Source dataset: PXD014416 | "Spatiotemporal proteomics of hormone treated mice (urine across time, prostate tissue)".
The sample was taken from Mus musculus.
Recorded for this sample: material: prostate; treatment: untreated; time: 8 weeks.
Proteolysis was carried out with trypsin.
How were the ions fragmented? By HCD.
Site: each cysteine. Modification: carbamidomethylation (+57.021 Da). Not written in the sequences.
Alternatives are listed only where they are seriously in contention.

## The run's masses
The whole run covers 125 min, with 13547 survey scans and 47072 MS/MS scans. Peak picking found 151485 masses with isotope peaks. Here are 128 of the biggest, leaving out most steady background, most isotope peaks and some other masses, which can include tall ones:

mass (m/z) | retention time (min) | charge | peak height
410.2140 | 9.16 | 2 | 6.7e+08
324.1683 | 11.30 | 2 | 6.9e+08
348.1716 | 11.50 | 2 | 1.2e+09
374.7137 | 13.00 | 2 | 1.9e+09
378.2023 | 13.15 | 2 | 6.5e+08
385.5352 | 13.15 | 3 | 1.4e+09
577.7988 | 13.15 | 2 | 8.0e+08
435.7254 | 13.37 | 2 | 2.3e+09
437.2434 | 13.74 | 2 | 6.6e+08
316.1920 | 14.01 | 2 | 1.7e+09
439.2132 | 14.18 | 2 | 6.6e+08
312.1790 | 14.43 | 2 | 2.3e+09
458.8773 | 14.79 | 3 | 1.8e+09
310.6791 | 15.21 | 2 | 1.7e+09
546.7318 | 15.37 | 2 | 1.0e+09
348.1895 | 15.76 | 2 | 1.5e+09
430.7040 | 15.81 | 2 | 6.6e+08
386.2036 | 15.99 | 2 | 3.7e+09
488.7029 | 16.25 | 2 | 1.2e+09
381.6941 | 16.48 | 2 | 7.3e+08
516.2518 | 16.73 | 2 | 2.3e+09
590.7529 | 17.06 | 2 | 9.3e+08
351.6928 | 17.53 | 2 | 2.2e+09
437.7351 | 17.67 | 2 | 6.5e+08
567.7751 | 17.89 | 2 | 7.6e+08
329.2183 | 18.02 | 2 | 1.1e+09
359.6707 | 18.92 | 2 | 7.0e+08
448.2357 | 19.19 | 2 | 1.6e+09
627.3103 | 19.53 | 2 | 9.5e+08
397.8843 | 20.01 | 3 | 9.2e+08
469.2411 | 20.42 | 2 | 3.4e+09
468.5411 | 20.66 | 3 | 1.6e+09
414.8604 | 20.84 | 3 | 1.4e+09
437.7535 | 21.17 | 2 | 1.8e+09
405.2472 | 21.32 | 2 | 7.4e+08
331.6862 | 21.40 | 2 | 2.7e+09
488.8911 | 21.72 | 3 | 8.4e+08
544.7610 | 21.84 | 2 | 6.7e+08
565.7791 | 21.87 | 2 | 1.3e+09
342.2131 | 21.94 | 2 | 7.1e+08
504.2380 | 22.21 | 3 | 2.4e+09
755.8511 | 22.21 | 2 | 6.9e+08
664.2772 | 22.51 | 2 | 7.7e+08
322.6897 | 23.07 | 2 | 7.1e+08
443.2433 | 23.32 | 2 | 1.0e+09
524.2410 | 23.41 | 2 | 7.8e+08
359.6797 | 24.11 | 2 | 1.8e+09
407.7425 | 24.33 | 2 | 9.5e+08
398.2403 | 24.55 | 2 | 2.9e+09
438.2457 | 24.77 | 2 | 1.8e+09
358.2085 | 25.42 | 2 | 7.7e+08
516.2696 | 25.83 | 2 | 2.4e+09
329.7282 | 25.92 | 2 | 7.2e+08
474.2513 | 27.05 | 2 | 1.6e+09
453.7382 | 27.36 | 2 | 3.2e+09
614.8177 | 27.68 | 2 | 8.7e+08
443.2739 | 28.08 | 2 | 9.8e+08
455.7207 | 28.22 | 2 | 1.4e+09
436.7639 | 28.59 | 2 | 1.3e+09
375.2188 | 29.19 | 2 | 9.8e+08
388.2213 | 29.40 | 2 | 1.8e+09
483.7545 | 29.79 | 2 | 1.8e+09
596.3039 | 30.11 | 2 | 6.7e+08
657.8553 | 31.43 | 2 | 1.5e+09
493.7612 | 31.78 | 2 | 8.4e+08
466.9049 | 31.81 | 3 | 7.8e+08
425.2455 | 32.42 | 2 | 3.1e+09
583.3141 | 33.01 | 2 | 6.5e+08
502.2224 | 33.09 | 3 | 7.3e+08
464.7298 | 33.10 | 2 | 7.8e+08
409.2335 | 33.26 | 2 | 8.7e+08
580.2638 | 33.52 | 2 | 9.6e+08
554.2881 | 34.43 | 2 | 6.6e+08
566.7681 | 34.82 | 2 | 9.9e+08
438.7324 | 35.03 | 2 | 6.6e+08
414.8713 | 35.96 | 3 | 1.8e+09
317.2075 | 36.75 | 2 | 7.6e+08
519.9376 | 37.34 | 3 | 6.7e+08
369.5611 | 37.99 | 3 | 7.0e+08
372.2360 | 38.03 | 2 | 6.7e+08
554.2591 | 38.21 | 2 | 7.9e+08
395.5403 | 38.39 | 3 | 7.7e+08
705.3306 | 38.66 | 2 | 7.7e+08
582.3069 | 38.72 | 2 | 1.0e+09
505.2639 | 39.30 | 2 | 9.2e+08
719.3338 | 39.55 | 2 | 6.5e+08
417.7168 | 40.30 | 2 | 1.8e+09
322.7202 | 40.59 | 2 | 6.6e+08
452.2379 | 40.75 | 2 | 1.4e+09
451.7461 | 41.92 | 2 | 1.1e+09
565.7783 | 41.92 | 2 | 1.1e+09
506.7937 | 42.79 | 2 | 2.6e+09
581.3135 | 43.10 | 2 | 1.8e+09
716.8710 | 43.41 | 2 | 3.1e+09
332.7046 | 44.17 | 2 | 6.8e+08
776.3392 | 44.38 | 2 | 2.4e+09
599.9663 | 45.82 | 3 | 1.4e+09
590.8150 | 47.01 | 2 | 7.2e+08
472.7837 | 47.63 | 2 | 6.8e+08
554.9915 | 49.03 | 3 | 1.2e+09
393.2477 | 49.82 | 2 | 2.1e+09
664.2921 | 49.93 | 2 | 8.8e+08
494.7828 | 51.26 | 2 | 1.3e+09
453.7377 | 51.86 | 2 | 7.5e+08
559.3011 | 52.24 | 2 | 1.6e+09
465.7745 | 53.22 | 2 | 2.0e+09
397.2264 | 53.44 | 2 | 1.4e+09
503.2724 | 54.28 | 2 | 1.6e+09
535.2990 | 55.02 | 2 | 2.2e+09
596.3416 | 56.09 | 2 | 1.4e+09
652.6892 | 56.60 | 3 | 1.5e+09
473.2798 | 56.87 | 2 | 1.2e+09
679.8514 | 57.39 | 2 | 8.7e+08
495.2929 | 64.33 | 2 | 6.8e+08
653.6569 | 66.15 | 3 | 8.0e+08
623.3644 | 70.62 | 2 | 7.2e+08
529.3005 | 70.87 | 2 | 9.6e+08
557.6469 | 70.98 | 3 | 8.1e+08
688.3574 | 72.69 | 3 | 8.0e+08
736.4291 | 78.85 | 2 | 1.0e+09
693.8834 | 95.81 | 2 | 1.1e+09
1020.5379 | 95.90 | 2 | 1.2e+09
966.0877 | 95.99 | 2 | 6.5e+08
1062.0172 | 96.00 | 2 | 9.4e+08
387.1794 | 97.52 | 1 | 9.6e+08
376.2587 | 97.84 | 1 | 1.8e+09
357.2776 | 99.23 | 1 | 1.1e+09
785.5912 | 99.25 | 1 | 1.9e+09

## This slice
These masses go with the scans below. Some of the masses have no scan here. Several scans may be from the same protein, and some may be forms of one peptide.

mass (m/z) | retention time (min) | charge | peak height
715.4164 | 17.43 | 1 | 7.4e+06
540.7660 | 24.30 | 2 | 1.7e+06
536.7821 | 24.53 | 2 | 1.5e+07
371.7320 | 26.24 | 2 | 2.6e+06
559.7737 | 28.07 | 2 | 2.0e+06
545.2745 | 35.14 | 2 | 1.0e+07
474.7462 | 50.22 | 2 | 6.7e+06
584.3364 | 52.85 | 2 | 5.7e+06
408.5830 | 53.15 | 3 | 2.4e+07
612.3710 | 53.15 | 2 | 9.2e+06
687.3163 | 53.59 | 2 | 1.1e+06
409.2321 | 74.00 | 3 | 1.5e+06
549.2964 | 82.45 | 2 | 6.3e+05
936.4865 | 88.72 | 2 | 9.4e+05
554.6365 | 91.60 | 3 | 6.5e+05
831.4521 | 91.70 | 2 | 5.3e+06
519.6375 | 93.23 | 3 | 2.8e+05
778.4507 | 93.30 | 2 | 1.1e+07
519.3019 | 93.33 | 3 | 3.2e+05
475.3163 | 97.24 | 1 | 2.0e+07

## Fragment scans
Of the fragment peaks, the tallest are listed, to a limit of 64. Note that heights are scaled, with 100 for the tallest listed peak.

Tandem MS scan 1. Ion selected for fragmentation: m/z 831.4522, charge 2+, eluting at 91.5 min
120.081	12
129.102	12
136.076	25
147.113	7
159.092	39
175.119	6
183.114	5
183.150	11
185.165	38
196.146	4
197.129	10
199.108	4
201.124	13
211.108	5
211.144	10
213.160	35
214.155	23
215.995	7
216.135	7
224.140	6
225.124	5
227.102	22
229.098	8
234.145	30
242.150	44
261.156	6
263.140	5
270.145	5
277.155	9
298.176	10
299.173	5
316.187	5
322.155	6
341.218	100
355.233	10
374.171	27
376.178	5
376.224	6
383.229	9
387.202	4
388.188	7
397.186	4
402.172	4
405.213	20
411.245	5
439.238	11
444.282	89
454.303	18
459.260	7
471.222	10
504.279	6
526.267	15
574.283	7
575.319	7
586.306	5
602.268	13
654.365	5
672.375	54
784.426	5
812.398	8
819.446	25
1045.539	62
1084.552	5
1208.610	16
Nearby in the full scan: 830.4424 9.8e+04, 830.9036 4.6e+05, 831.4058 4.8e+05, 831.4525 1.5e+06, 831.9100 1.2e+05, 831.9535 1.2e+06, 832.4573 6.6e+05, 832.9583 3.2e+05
Proposed peptide: VIQLYPEFPMPISK
Estimated confidence: firm, 99%
Peak labels:
- 120.081: F immonium
- 129.102: y1-H2O+
- 136.076: Y immonium
- 147.113: y1+
- 183.114: int. IS-H2O
- 183.150: int. PI-CO
- 185.165: a2+
- 199.108: int. PE-CO
- 201.124: int. IS
- 211.144: int. PI
- 213.160: b2+
- 214.155: int. IQ-CO
- 216.135: y2-H2O+
- 227.102: int. PE
- 234.145: y2+
- 242.150: int. IQ
- 277.155: int. LY
- 298.176: int. PIS
- 341.218: b3+
- 355.233: int. IQL
- 374.171: int. PEF
- 405.213: int. QLY
- 439.238: int. PMPI
- 444.282: y4+
- 454.303: b4+
- 471.222: int. PEFP
- 526.267: int. PMPIS
- 575.319: y5+
- 602.268: int. PEFPM
- 654.365: y6-H2O+
- 672.375: y6+
- 819.446: y7+
- 1045.539: y9+
- 1208.610: y10+

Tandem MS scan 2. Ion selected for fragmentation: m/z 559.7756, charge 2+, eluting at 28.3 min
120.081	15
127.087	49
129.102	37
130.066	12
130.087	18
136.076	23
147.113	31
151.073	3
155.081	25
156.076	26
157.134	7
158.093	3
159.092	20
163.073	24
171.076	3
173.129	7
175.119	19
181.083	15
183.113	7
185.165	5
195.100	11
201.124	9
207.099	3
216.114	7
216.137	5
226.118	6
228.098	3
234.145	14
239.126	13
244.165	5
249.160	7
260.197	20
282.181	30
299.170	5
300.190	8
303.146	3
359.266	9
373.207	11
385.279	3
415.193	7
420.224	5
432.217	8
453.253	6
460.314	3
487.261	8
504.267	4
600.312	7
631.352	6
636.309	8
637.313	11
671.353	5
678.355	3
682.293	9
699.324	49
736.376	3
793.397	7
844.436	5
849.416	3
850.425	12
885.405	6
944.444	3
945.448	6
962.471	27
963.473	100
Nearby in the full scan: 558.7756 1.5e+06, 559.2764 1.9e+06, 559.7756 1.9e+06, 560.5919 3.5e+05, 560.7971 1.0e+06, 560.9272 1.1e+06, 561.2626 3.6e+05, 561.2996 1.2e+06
Proposed peptide: RAPQMDWSK
Estimated confidence: firm, 99%
Peak labels:
- 129.102: y1-H2O+
- 130.087: y1-NH3+
- 147.113: y1+
- 159.092: W immonium
- 216.137: y2-H2O+
- 234.145: y2+
- 420.224: y3+
- 453.253: b4+
- 682.293: b6-NH3+
- 699.324: b6+
- 885.405: b7+

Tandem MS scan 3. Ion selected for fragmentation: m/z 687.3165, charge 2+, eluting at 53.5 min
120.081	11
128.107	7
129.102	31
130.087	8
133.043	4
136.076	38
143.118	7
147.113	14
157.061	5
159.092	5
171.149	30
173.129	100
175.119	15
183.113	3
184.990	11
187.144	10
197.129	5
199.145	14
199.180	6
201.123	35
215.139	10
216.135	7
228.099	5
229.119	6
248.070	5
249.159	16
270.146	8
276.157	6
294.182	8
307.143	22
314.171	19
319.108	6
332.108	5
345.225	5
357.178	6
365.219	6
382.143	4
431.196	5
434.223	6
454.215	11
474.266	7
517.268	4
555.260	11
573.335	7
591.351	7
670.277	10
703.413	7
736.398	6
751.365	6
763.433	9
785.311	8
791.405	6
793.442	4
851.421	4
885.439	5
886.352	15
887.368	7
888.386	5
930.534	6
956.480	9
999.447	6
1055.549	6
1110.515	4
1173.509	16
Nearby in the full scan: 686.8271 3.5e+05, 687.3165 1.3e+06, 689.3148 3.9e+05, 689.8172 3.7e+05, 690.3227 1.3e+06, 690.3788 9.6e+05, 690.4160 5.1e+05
Proposed peptide: SISSLTDDTFCK
Estimated confidence: firm, 99%
Peak labels:
- 120.081: F immonium
- 129.102: y1-H2O+
- 130.087: y1-NH3+
- 133.043: C(cam) immonium
- 147.113: y1+
- 173.129: a2+
- 183.113: b2-H2O+
- 187.144: int. LT-CO
- 197.129: int. LT-H2O
- 201.123: b2+
- 215.139: int. LT
- 270.146: b3-H2O+
- 307.143: y2+
- 332.108: int. TDD
- 357.178: b4-H2O+
- 454.215: y3+
- 555.260: y4+
- 785.311: y6+
- 999.447: y8+
- 1173.509: y10+

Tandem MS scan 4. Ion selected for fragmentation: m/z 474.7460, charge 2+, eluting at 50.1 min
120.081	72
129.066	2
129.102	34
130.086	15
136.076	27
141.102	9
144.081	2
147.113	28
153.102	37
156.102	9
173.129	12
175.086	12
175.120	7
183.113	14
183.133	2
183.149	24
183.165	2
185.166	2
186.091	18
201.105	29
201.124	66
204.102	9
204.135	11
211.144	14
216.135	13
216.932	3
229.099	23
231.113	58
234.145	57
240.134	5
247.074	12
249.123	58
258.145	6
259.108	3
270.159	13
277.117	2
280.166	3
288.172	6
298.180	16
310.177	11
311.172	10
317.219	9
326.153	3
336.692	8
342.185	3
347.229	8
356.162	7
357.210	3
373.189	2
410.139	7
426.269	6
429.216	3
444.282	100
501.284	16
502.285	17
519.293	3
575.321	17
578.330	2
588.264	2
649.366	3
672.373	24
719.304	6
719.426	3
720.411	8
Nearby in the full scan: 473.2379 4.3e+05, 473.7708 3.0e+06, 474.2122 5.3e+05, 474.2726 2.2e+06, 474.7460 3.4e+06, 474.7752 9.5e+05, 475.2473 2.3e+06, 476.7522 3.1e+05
Against scan 1, this peptide measures about 713.41 Da lighter. Shared peaks include that scan's y1+, y2+, y4+, y5+ and y6+.
Proposed peptide: EFPMPISK
Estimated confidence: firm, 99%
Peak labels:
- 120.081: F immonium
- 129.102: y1-H2O+
- 130.086: y1-NH3+
- 147.113: y1+
- 173.129: int. IS-CO
- 183.113: int. IS-H2O
- 183.149: int. PI-CO
- 201.105: int. PM-CO
- 201.124: int. IS
- 211.144: int. PI
- 216.135: y2-H2O+
- 229.099: int. PM
- 234.145: y2+
- 249.123: a2+
- 259.108: b2-H2O+
- 277.117: b2+
- 326.153: int. PMP
- 336.692: y6++
- 342.185: int. MPI
- 347.229: y3+
- 356.162: b3-H2O+
- 426.269: y4-H2O+
- 429.216: int. MPIS
- 444.282: y4+
- 575.321: y5+
- 672.373: y6+

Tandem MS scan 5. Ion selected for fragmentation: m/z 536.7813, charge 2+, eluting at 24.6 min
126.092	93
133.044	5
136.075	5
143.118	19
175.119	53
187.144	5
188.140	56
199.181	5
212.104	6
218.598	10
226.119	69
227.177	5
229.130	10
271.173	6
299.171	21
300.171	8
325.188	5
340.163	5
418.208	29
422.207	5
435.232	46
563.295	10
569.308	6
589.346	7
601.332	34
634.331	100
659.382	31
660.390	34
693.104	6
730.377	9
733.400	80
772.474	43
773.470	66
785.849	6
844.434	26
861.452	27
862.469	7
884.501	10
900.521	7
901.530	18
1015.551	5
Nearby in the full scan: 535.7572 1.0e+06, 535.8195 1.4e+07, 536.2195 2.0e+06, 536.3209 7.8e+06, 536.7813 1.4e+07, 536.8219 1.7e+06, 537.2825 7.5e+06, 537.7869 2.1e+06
Proposed peptide: GGPQVAQPYR
Estimated confidence: firm, 99%
Peak labels:
- 136.075: Y immonium
- 175.119: y1+
- 212.104: b3+
- 299.171: int. QVA
- 325.188: int. PQV
- 340.163: b4+
- 418.208: y3-NH3+
- 422.207: b5-NH3+
- 435.232: y3+
- 563.295: y4+
- 634.331: y5+
- 733.400: y6+
- 844.434: y7-NH3+
- 861.452: y7+

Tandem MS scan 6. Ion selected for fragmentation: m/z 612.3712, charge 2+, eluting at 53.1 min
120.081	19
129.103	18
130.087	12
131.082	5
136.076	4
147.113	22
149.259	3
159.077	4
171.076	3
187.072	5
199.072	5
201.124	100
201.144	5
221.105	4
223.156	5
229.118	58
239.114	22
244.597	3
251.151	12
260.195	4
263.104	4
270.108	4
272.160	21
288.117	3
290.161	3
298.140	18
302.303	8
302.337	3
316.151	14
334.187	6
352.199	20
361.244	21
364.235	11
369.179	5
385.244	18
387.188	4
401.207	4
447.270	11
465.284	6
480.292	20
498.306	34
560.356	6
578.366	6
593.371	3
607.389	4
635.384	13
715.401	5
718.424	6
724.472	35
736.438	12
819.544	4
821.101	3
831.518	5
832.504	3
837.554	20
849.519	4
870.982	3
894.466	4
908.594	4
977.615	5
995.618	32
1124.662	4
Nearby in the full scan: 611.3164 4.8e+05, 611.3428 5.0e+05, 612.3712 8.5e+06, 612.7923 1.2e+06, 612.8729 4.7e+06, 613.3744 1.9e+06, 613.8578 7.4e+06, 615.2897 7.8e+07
Proposed peptide: VESALLLHTLK
Estimated confidence: firm, 99%
Peak labels:
- 129.103: y1-H2O+
- 130.087: y1-NH3+
- 131.082: int. SA-CO
- 147.113: y1+
- 159.077: int. SA
- 201.124: a2+
- 221.105: int. HT-H2O
- 223.156: int. LH-CO
- 229.118: b2+
- 239.114: int. HT
- 251.151: int. LH
- 260.195: y2+
- 270.108: int. ESA-H2O
- 272.160: int. SAL
- 288.117: int. ESA
- 298.140: b3-H2O+
- 316.151: b3+
- 334.187: int. LHT-H2O
- 352.199: int. LHT
- 361.244: y3+
- 364.235: int. LLH
- 369.179: b4-H2O+
- 385.244: int. SALL
- 387.188: b4+
- 465.284: int. LLHT
- 480.292: y4-H2O+
- 498.306: y4+
- 593.371: y5-H2O+
- 724.472: y6+
- 819.544: y7-H2O+
- 837.554: y7+
- 908.594: y8+
- 977.615: y9-H2O+
- 995.618: y9+
- 1124.662: y10+

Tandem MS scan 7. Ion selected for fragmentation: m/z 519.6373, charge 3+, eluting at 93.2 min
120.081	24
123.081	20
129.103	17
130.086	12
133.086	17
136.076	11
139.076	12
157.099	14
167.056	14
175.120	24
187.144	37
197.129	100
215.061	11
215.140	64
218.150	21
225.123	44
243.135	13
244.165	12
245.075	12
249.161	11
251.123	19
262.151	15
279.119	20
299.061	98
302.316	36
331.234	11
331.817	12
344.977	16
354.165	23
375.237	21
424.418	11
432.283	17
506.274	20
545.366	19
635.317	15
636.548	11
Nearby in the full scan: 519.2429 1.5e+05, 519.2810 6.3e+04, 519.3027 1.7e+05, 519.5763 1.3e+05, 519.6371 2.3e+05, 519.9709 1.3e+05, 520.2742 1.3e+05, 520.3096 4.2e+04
Proposed peptide: ELELQPSTLLTLAK at M+1
Estimated confidence: good, 90%
Peak labels:
- 129.103: y1-H2O+
- 130.086: y1-NH3+
- 215.140: a2+
- 218.150: y2+
- 225.123: b2-H2O+
- 243.135: b2+
- 331.234: y3+
- 354.165: b3-H2O+
- 432.283: y4+
- 545.366: y5+

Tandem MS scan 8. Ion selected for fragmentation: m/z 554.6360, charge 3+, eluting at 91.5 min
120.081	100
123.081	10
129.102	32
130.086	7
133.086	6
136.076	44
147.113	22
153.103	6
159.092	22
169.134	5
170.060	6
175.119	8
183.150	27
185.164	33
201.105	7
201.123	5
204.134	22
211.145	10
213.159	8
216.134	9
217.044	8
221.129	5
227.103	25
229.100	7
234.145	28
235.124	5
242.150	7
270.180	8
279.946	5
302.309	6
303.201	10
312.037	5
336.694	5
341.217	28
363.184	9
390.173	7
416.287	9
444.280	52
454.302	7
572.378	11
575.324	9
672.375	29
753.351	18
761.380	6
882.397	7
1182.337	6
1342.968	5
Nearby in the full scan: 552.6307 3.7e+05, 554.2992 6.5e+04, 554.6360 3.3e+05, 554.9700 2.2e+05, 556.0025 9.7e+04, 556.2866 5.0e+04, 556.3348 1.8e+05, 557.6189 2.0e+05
The same neutral mass as scan 1, in a different charge state and at about the same time. Recurring here: scan 1's b2+, b3+, b4+, y1+, y2+, y4+, y5+ and y6+.
Proposed peptide: VIQLYPEFPMPISK
Estimated confidence: firm, 99%
Peak labels:
- 120.081: F immonium
- 129.102: y1-H2O+
- 130.086: y1-NH3+
- 136.076: Y immonium
- 147.113: y1+
- 183.150: int. PI-CO
- 185.164: a2+
- 201.105: int. PM-CO
- 201.123: int. IS
- 211.145: int. PI
- 213.159: b2+
- 216.134: y2-H2O+
- 227.103: int. PE
- 229.100: int. PM
- 234.145: y2+
- 242.150: int. IQ
- 336.694: y6++
- 341.217: b3+
- 444.280: y4+
- 454.302: b4+
- 575.324: y5+
- 672.375: y6+

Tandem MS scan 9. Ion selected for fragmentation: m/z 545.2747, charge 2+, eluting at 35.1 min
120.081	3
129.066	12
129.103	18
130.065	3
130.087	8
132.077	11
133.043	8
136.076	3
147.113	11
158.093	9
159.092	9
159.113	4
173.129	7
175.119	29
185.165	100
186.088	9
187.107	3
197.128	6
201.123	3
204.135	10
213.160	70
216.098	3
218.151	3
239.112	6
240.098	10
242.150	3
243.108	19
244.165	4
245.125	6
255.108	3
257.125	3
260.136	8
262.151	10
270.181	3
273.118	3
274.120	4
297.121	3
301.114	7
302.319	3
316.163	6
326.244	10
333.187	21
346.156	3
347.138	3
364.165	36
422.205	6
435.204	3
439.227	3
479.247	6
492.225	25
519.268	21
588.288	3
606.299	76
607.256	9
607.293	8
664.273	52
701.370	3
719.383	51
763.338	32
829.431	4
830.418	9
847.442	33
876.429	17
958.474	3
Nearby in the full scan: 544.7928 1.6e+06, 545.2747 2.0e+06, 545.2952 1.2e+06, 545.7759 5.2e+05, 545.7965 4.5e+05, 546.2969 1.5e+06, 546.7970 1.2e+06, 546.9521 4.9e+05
Proposed peptide: GGQQLSWASR
Estimated confidence: firm, 99%
Peak labels:
- 158.093: y1-NH3+
- 159.092: W immonium
- 175.119: y1+
- 243.108: b3+
- 245.125: y2-NH3+
- 262.151: y2+
- 316.163: y3-NH3+
- 333.187: y3+
- 479.247: y8-H2O++
- 519.268: y4+
- 588.288: y5-H2O+
- 606.299: y5+
- 701.370: y6-H2O+
- 719.383: y6+
- 829.431: y7-H2O+
- 830.418: y7-NH3+
- 847.442: y7+
- 958.474: y8-NH3+

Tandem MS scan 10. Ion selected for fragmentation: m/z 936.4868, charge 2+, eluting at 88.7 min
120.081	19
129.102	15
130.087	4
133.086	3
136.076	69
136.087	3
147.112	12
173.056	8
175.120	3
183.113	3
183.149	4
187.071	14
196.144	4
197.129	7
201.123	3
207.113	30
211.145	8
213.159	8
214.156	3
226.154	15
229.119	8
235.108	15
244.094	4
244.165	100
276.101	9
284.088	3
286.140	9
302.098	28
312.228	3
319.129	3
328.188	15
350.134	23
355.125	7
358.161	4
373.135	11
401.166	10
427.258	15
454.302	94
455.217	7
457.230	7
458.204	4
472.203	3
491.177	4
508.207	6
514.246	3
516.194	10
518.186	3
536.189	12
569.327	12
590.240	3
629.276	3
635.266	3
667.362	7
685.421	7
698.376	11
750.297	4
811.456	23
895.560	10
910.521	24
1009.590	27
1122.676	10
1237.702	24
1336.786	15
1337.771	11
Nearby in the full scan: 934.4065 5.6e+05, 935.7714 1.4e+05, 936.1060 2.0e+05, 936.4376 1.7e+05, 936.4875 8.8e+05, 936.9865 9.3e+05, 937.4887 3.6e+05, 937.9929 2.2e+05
Proposed peptide: YADGEVDIVVLEDPLPK
Estimated confidence: firm, 99%
Peak labels:
- 129.102: y1-H2O+
- 130.087: y1-NH3+
- 136.076: Y immonium
- 147.112: y1+
- 173.056: int. DG
- 183.149: int. PL-CO
- 187.071: int. AD
- 201.123: int. EV-CO
- 207.113: a2+
- 211.145: int. PL
- 213.159: int. IV
- 226.154: y2-H2O+
- 229.119: int. EV
- 235.108: b2+
- 244.094: int. ADG
- 244.165: y2+
- 284.088: int. DGE-H2O
- 286.140: int. GEV
- 302.098: int. DGE
- 312.228: int. IVV
- 328.188: int. VDI
- 350.134: b3+
- 358.161: int. LED
- 373.135: int. ADGE
- 401.166: int. DGEV
- 427.258: int. VDIV
- 454.302: y4+
- 457.230: int. EVDI
- 518.186: b5-H2O+
- 569.327: y5+
- 635.266: b6+
- 698.376: y6+
- 750.297: b7+
- 811.456: y7+
- 910.521: y8+
- 1009.590: y9+
- 1122.676: y10+
- 1237.702: y11+
- 1336.786: y12+

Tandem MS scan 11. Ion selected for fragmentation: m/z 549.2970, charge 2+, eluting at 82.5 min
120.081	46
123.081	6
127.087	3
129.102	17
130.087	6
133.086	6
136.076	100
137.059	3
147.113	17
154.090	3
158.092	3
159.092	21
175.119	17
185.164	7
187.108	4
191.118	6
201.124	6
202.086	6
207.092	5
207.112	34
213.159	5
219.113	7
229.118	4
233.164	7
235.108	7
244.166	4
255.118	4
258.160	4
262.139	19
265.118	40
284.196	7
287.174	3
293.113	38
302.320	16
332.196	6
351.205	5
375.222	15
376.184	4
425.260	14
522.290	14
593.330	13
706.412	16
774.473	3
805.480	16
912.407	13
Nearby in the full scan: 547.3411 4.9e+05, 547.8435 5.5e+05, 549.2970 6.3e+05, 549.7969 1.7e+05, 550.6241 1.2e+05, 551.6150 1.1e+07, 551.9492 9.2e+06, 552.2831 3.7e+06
Proposed peptide: YEVLAFLDK
Estimated confidence: firm, 99%
Peak labels:
- 120.081: F immonium
- 129.102: y1-H2O+
- 130.087: y1-NH3+
- 136.076: Y immonium
- 147.113: y1+
- 185.164: int. VL-CO
- 191.118: int. AF-CO
- 201.124: int. EV-CO
- 213.159: int. VL
- 219.113: int. AF
- 229.118: int. EV
- 262.139: y2+
- 265.118: a2+
- 284.196: int. VLA
- 293.113: b2+
- 332.196: int. LAF
- 375.222: y3+
- 376.184: int. FLD
- 522.290: y4+
- 593.330: y5+
- 706.412: y6+
- 805.480: y7+

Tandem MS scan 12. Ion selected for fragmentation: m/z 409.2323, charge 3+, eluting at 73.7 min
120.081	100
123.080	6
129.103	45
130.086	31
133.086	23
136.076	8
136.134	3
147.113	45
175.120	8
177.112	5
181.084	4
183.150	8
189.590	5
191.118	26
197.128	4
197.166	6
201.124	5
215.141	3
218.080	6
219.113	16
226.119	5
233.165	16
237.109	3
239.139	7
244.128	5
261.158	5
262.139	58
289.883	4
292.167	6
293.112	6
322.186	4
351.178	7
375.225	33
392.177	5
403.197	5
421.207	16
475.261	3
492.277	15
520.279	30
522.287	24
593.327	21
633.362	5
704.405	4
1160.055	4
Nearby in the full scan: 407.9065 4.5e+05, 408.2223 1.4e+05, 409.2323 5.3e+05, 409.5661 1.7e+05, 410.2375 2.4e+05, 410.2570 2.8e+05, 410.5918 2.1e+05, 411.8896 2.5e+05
Compared with scan 11, this peptide measures about 128.10 Da heavier. Shared peaks include that scan's y1+, y2+, y3+, y4+ and y5+. Moved by the same mass: scan 11's b2+ to 421.207 (b3+ here).
Proposed peptide: KYEVLAFLDK
Estimated confidence: firm, 99%
Peak labels:
- 120.081: F immonium
- 129.103: y1-H2O+
- 130.086: y1-NH3+
- 136.076: Y immonium
- 147.113: y1+
- 191.118: int. AF-CO
- 219.113: int. AF
- 233.165: int. FL-CO
- 244.128: y2-H2O+
- 261.158: int. FL
- 262.139: y2+
- 292.167: b2+
- 293.112: int. YE
- 375.225: y3+
- 403.197: b3-H2O+
- 421.207: b3+
- 520.279: b4+
- 522.287: y4+
- 593.327: y5+
- 633.362: b5+
- 704.405: b6+

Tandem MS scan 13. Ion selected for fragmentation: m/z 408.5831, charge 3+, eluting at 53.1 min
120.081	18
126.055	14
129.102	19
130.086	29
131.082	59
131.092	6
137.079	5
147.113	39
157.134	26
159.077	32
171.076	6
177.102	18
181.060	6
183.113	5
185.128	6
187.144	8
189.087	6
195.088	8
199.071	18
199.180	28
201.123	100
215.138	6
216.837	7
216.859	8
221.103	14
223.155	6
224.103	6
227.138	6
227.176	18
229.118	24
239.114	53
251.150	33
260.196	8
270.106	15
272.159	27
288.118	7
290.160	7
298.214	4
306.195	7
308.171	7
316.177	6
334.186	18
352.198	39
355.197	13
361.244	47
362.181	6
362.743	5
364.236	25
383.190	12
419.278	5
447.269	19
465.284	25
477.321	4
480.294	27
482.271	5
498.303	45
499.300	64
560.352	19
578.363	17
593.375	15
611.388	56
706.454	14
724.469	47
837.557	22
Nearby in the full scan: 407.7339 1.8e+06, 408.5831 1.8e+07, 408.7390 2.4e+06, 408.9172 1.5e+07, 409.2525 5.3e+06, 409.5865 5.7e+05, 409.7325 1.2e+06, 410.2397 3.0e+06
Same neutral mass as scan 6, at another charge and at about the same time. The peaks in common include scan 6's b2+, y1+, y2+, y3+, y4+, y6+ and y7+.
Proposed peptide: VESALLLHTLK
Estimated confidence: firm, 99%
Peak labels:
- 129.102: y1-H2O+
- 130.086: y1-NH3+
- 147.113: y1+
- 201.123: a2+
- 229.118: b2+
- 260.196: y2+
- 270.106: int. ESA-H2O
- 272.159: int. SAL
- 288.118: int. ESA
- 298.214: int. ALL
- 306.195: y5++
- 334.186: int. LHT-H2O
- 352.198: int. LHT
- 361.244: y3+
- 362.743: y6++
- 364.236: int. LLH
- 419.278: y7++
- 465.284: int. LLHT
- 477.321: int. LLLH
- 480.294: y4-H2O+
- 498.303: y4+
- 593.375: y5-H2O+
- 611.388: y5+
- 706.454: y6-H2O+
- 724.469: y6+
- 837.557: y7+

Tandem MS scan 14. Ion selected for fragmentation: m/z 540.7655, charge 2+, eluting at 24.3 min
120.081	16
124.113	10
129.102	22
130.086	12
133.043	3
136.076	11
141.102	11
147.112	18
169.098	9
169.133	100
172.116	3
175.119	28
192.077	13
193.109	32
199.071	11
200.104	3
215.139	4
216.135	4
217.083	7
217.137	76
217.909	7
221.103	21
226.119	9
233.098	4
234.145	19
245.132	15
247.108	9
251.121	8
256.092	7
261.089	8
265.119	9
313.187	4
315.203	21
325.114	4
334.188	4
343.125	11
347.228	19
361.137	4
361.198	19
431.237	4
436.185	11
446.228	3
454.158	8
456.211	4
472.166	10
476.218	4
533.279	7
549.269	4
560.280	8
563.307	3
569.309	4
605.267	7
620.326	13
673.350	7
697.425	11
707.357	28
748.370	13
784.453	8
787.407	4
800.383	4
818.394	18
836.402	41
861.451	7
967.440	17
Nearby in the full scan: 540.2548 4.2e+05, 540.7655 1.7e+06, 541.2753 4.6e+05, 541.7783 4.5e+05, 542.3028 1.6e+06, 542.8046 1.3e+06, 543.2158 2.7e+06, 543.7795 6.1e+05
Proposed peptide: IMESGSELSK
Estimated confidence: firm, 99%
Peak labels:
- 129.102: y1-H2O+
- 130.086: y1-NH3+
- 147.112: y1+
- 216.135: y2-H2O+
- 217.137: a2+
- 234.145: y2+
- 245.132: b2+
- 347.228: y3+
- 361.137: int. ESGS
- 563.307: y5+
- 605.267: b6+
- 620.326: y6+
- 707.357: y7+
- 818.394: y8-H2O+
- 836.402: y8+
- 967.440: y9+

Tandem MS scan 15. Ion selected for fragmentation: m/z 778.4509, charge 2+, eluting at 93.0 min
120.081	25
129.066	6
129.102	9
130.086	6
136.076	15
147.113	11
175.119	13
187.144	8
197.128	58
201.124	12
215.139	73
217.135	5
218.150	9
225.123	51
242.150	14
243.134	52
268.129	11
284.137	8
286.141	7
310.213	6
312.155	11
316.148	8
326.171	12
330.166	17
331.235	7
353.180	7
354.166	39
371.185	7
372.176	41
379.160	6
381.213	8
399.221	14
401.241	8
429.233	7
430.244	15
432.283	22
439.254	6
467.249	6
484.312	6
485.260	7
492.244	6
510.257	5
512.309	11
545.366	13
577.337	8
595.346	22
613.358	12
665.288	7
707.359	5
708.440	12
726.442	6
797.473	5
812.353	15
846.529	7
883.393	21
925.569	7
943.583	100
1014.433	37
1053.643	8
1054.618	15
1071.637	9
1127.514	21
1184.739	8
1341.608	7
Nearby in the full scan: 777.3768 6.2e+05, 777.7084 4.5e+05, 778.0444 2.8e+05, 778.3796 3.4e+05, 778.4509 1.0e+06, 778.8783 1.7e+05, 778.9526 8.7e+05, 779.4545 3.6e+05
Proposed peptide: ELELQPSTLLTLAK
Estimated confidence: firm, 99%
Peak labels:
- 129.102: y1-H2O+
- 130.086: y1-NH3+
- 147.113: y1+
- 201.124: y2-NH3+
- 215.139: a2+
- 218.150: y2+
- 225.123: b2-H2O+
- 242.150: int. LQ
- 243.134: b2+
- 268.129: int. PST-H2O
- 286.141: int. PST
- 331.235: y3+
- 354.166: b3-H2O+
- 372.176: b3+
- 399.221: int. PSTL
- 432.283: y4+
- 467.249: b4-H2O+
- 485.260: b4+
- 512.309: int. PSTLL
- 545.366: y5+
- 613.358: int. PSTLLT
- 846.529: y8+
- 925.569: y9-H2O+
- 943.583: y9+
- 1054.618: y10-NH3+
- 1071.637: y10+

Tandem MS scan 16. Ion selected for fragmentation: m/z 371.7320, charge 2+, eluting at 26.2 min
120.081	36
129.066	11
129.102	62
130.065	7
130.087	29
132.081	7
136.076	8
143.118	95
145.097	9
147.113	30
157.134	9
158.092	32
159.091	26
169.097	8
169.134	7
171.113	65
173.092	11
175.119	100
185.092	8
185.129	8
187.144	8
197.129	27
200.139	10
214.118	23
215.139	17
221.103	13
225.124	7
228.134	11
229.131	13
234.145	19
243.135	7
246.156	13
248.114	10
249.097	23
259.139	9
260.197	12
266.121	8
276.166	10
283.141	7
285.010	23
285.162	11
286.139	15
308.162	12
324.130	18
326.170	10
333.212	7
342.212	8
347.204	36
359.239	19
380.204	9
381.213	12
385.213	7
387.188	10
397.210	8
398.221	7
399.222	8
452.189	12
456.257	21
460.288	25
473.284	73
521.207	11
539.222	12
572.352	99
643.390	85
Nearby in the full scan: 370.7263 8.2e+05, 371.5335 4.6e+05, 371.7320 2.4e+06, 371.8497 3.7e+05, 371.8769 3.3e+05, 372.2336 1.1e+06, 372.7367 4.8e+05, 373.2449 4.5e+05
Proposed peptide: VAVNLAR
Estimated confidence: firm, 99%
Peak labels:
- 143.118: a2+
- 157.134: int. LA-CO
- 158.092: y1-NH3+
- 171.113: b2+
- 175.119: y1+
- 185.129: int. LA
- 200.139: int. NL-CO
- 214.118: int. VN
- 228.134: int. NL
- 229.131: y2-NH3+
- 246.156: y2+
- 342.212: y3-NH3+
- 359.239: y3+
- 456.257: y4-NH3+
- 473.284: y4+
- 572.352: y5+
- 643.390: y6+

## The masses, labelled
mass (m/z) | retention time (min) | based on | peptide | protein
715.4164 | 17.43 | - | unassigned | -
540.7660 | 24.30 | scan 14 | IMESGSELSK | Cnot9
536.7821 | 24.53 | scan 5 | GGPQVAQPYR | Aoc1l3
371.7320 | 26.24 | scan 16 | VAVNLAR | Gpr108
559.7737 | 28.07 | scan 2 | RAPQMDWSK | Nherf1
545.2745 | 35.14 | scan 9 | GGQQLSWASR | Aoc1l3
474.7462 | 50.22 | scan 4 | EFPMPISK | Aoc1l3
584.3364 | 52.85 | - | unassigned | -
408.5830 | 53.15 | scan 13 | VESALLLHTLK | Aoc1l3
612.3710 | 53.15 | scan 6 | VESALLLHTLK | Aoc1l3
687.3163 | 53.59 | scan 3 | SISSLTDDTFCK | Ogn
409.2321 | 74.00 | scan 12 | KYEVLAFLDK | Aoc1l3
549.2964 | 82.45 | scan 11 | YEVLAFLDK | Aoc1l3
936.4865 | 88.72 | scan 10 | YADGEVDIVVLEDPLPK | Aoc1l3
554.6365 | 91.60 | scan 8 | VIQLYPEFPMPISK | Aoc1l3
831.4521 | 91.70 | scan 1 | VIQLYPEFPMPISK | Aoc1l3
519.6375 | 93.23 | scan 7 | ELELQPSTLLTLAK at M+1 | Aoc1l3
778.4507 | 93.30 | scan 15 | ELELQPSTLLTLAK | Aoc1l3
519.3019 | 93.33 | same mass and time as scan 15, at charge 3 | ELELQPSTLLTLAK | Aoc1l3
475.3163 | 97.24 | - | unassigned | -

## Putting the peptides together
- Scans 1, 4, 5, 6, 7, 8, 9, 10, 11, 12, 13 and 15: 9 peptides of Amine oxidase (Aoc1l3, Q6WIZ7). These scans cover residues 58-71, 84-93, 137-146, 151-161, 258-274, 302-315 and 334-343 of its 820 residues.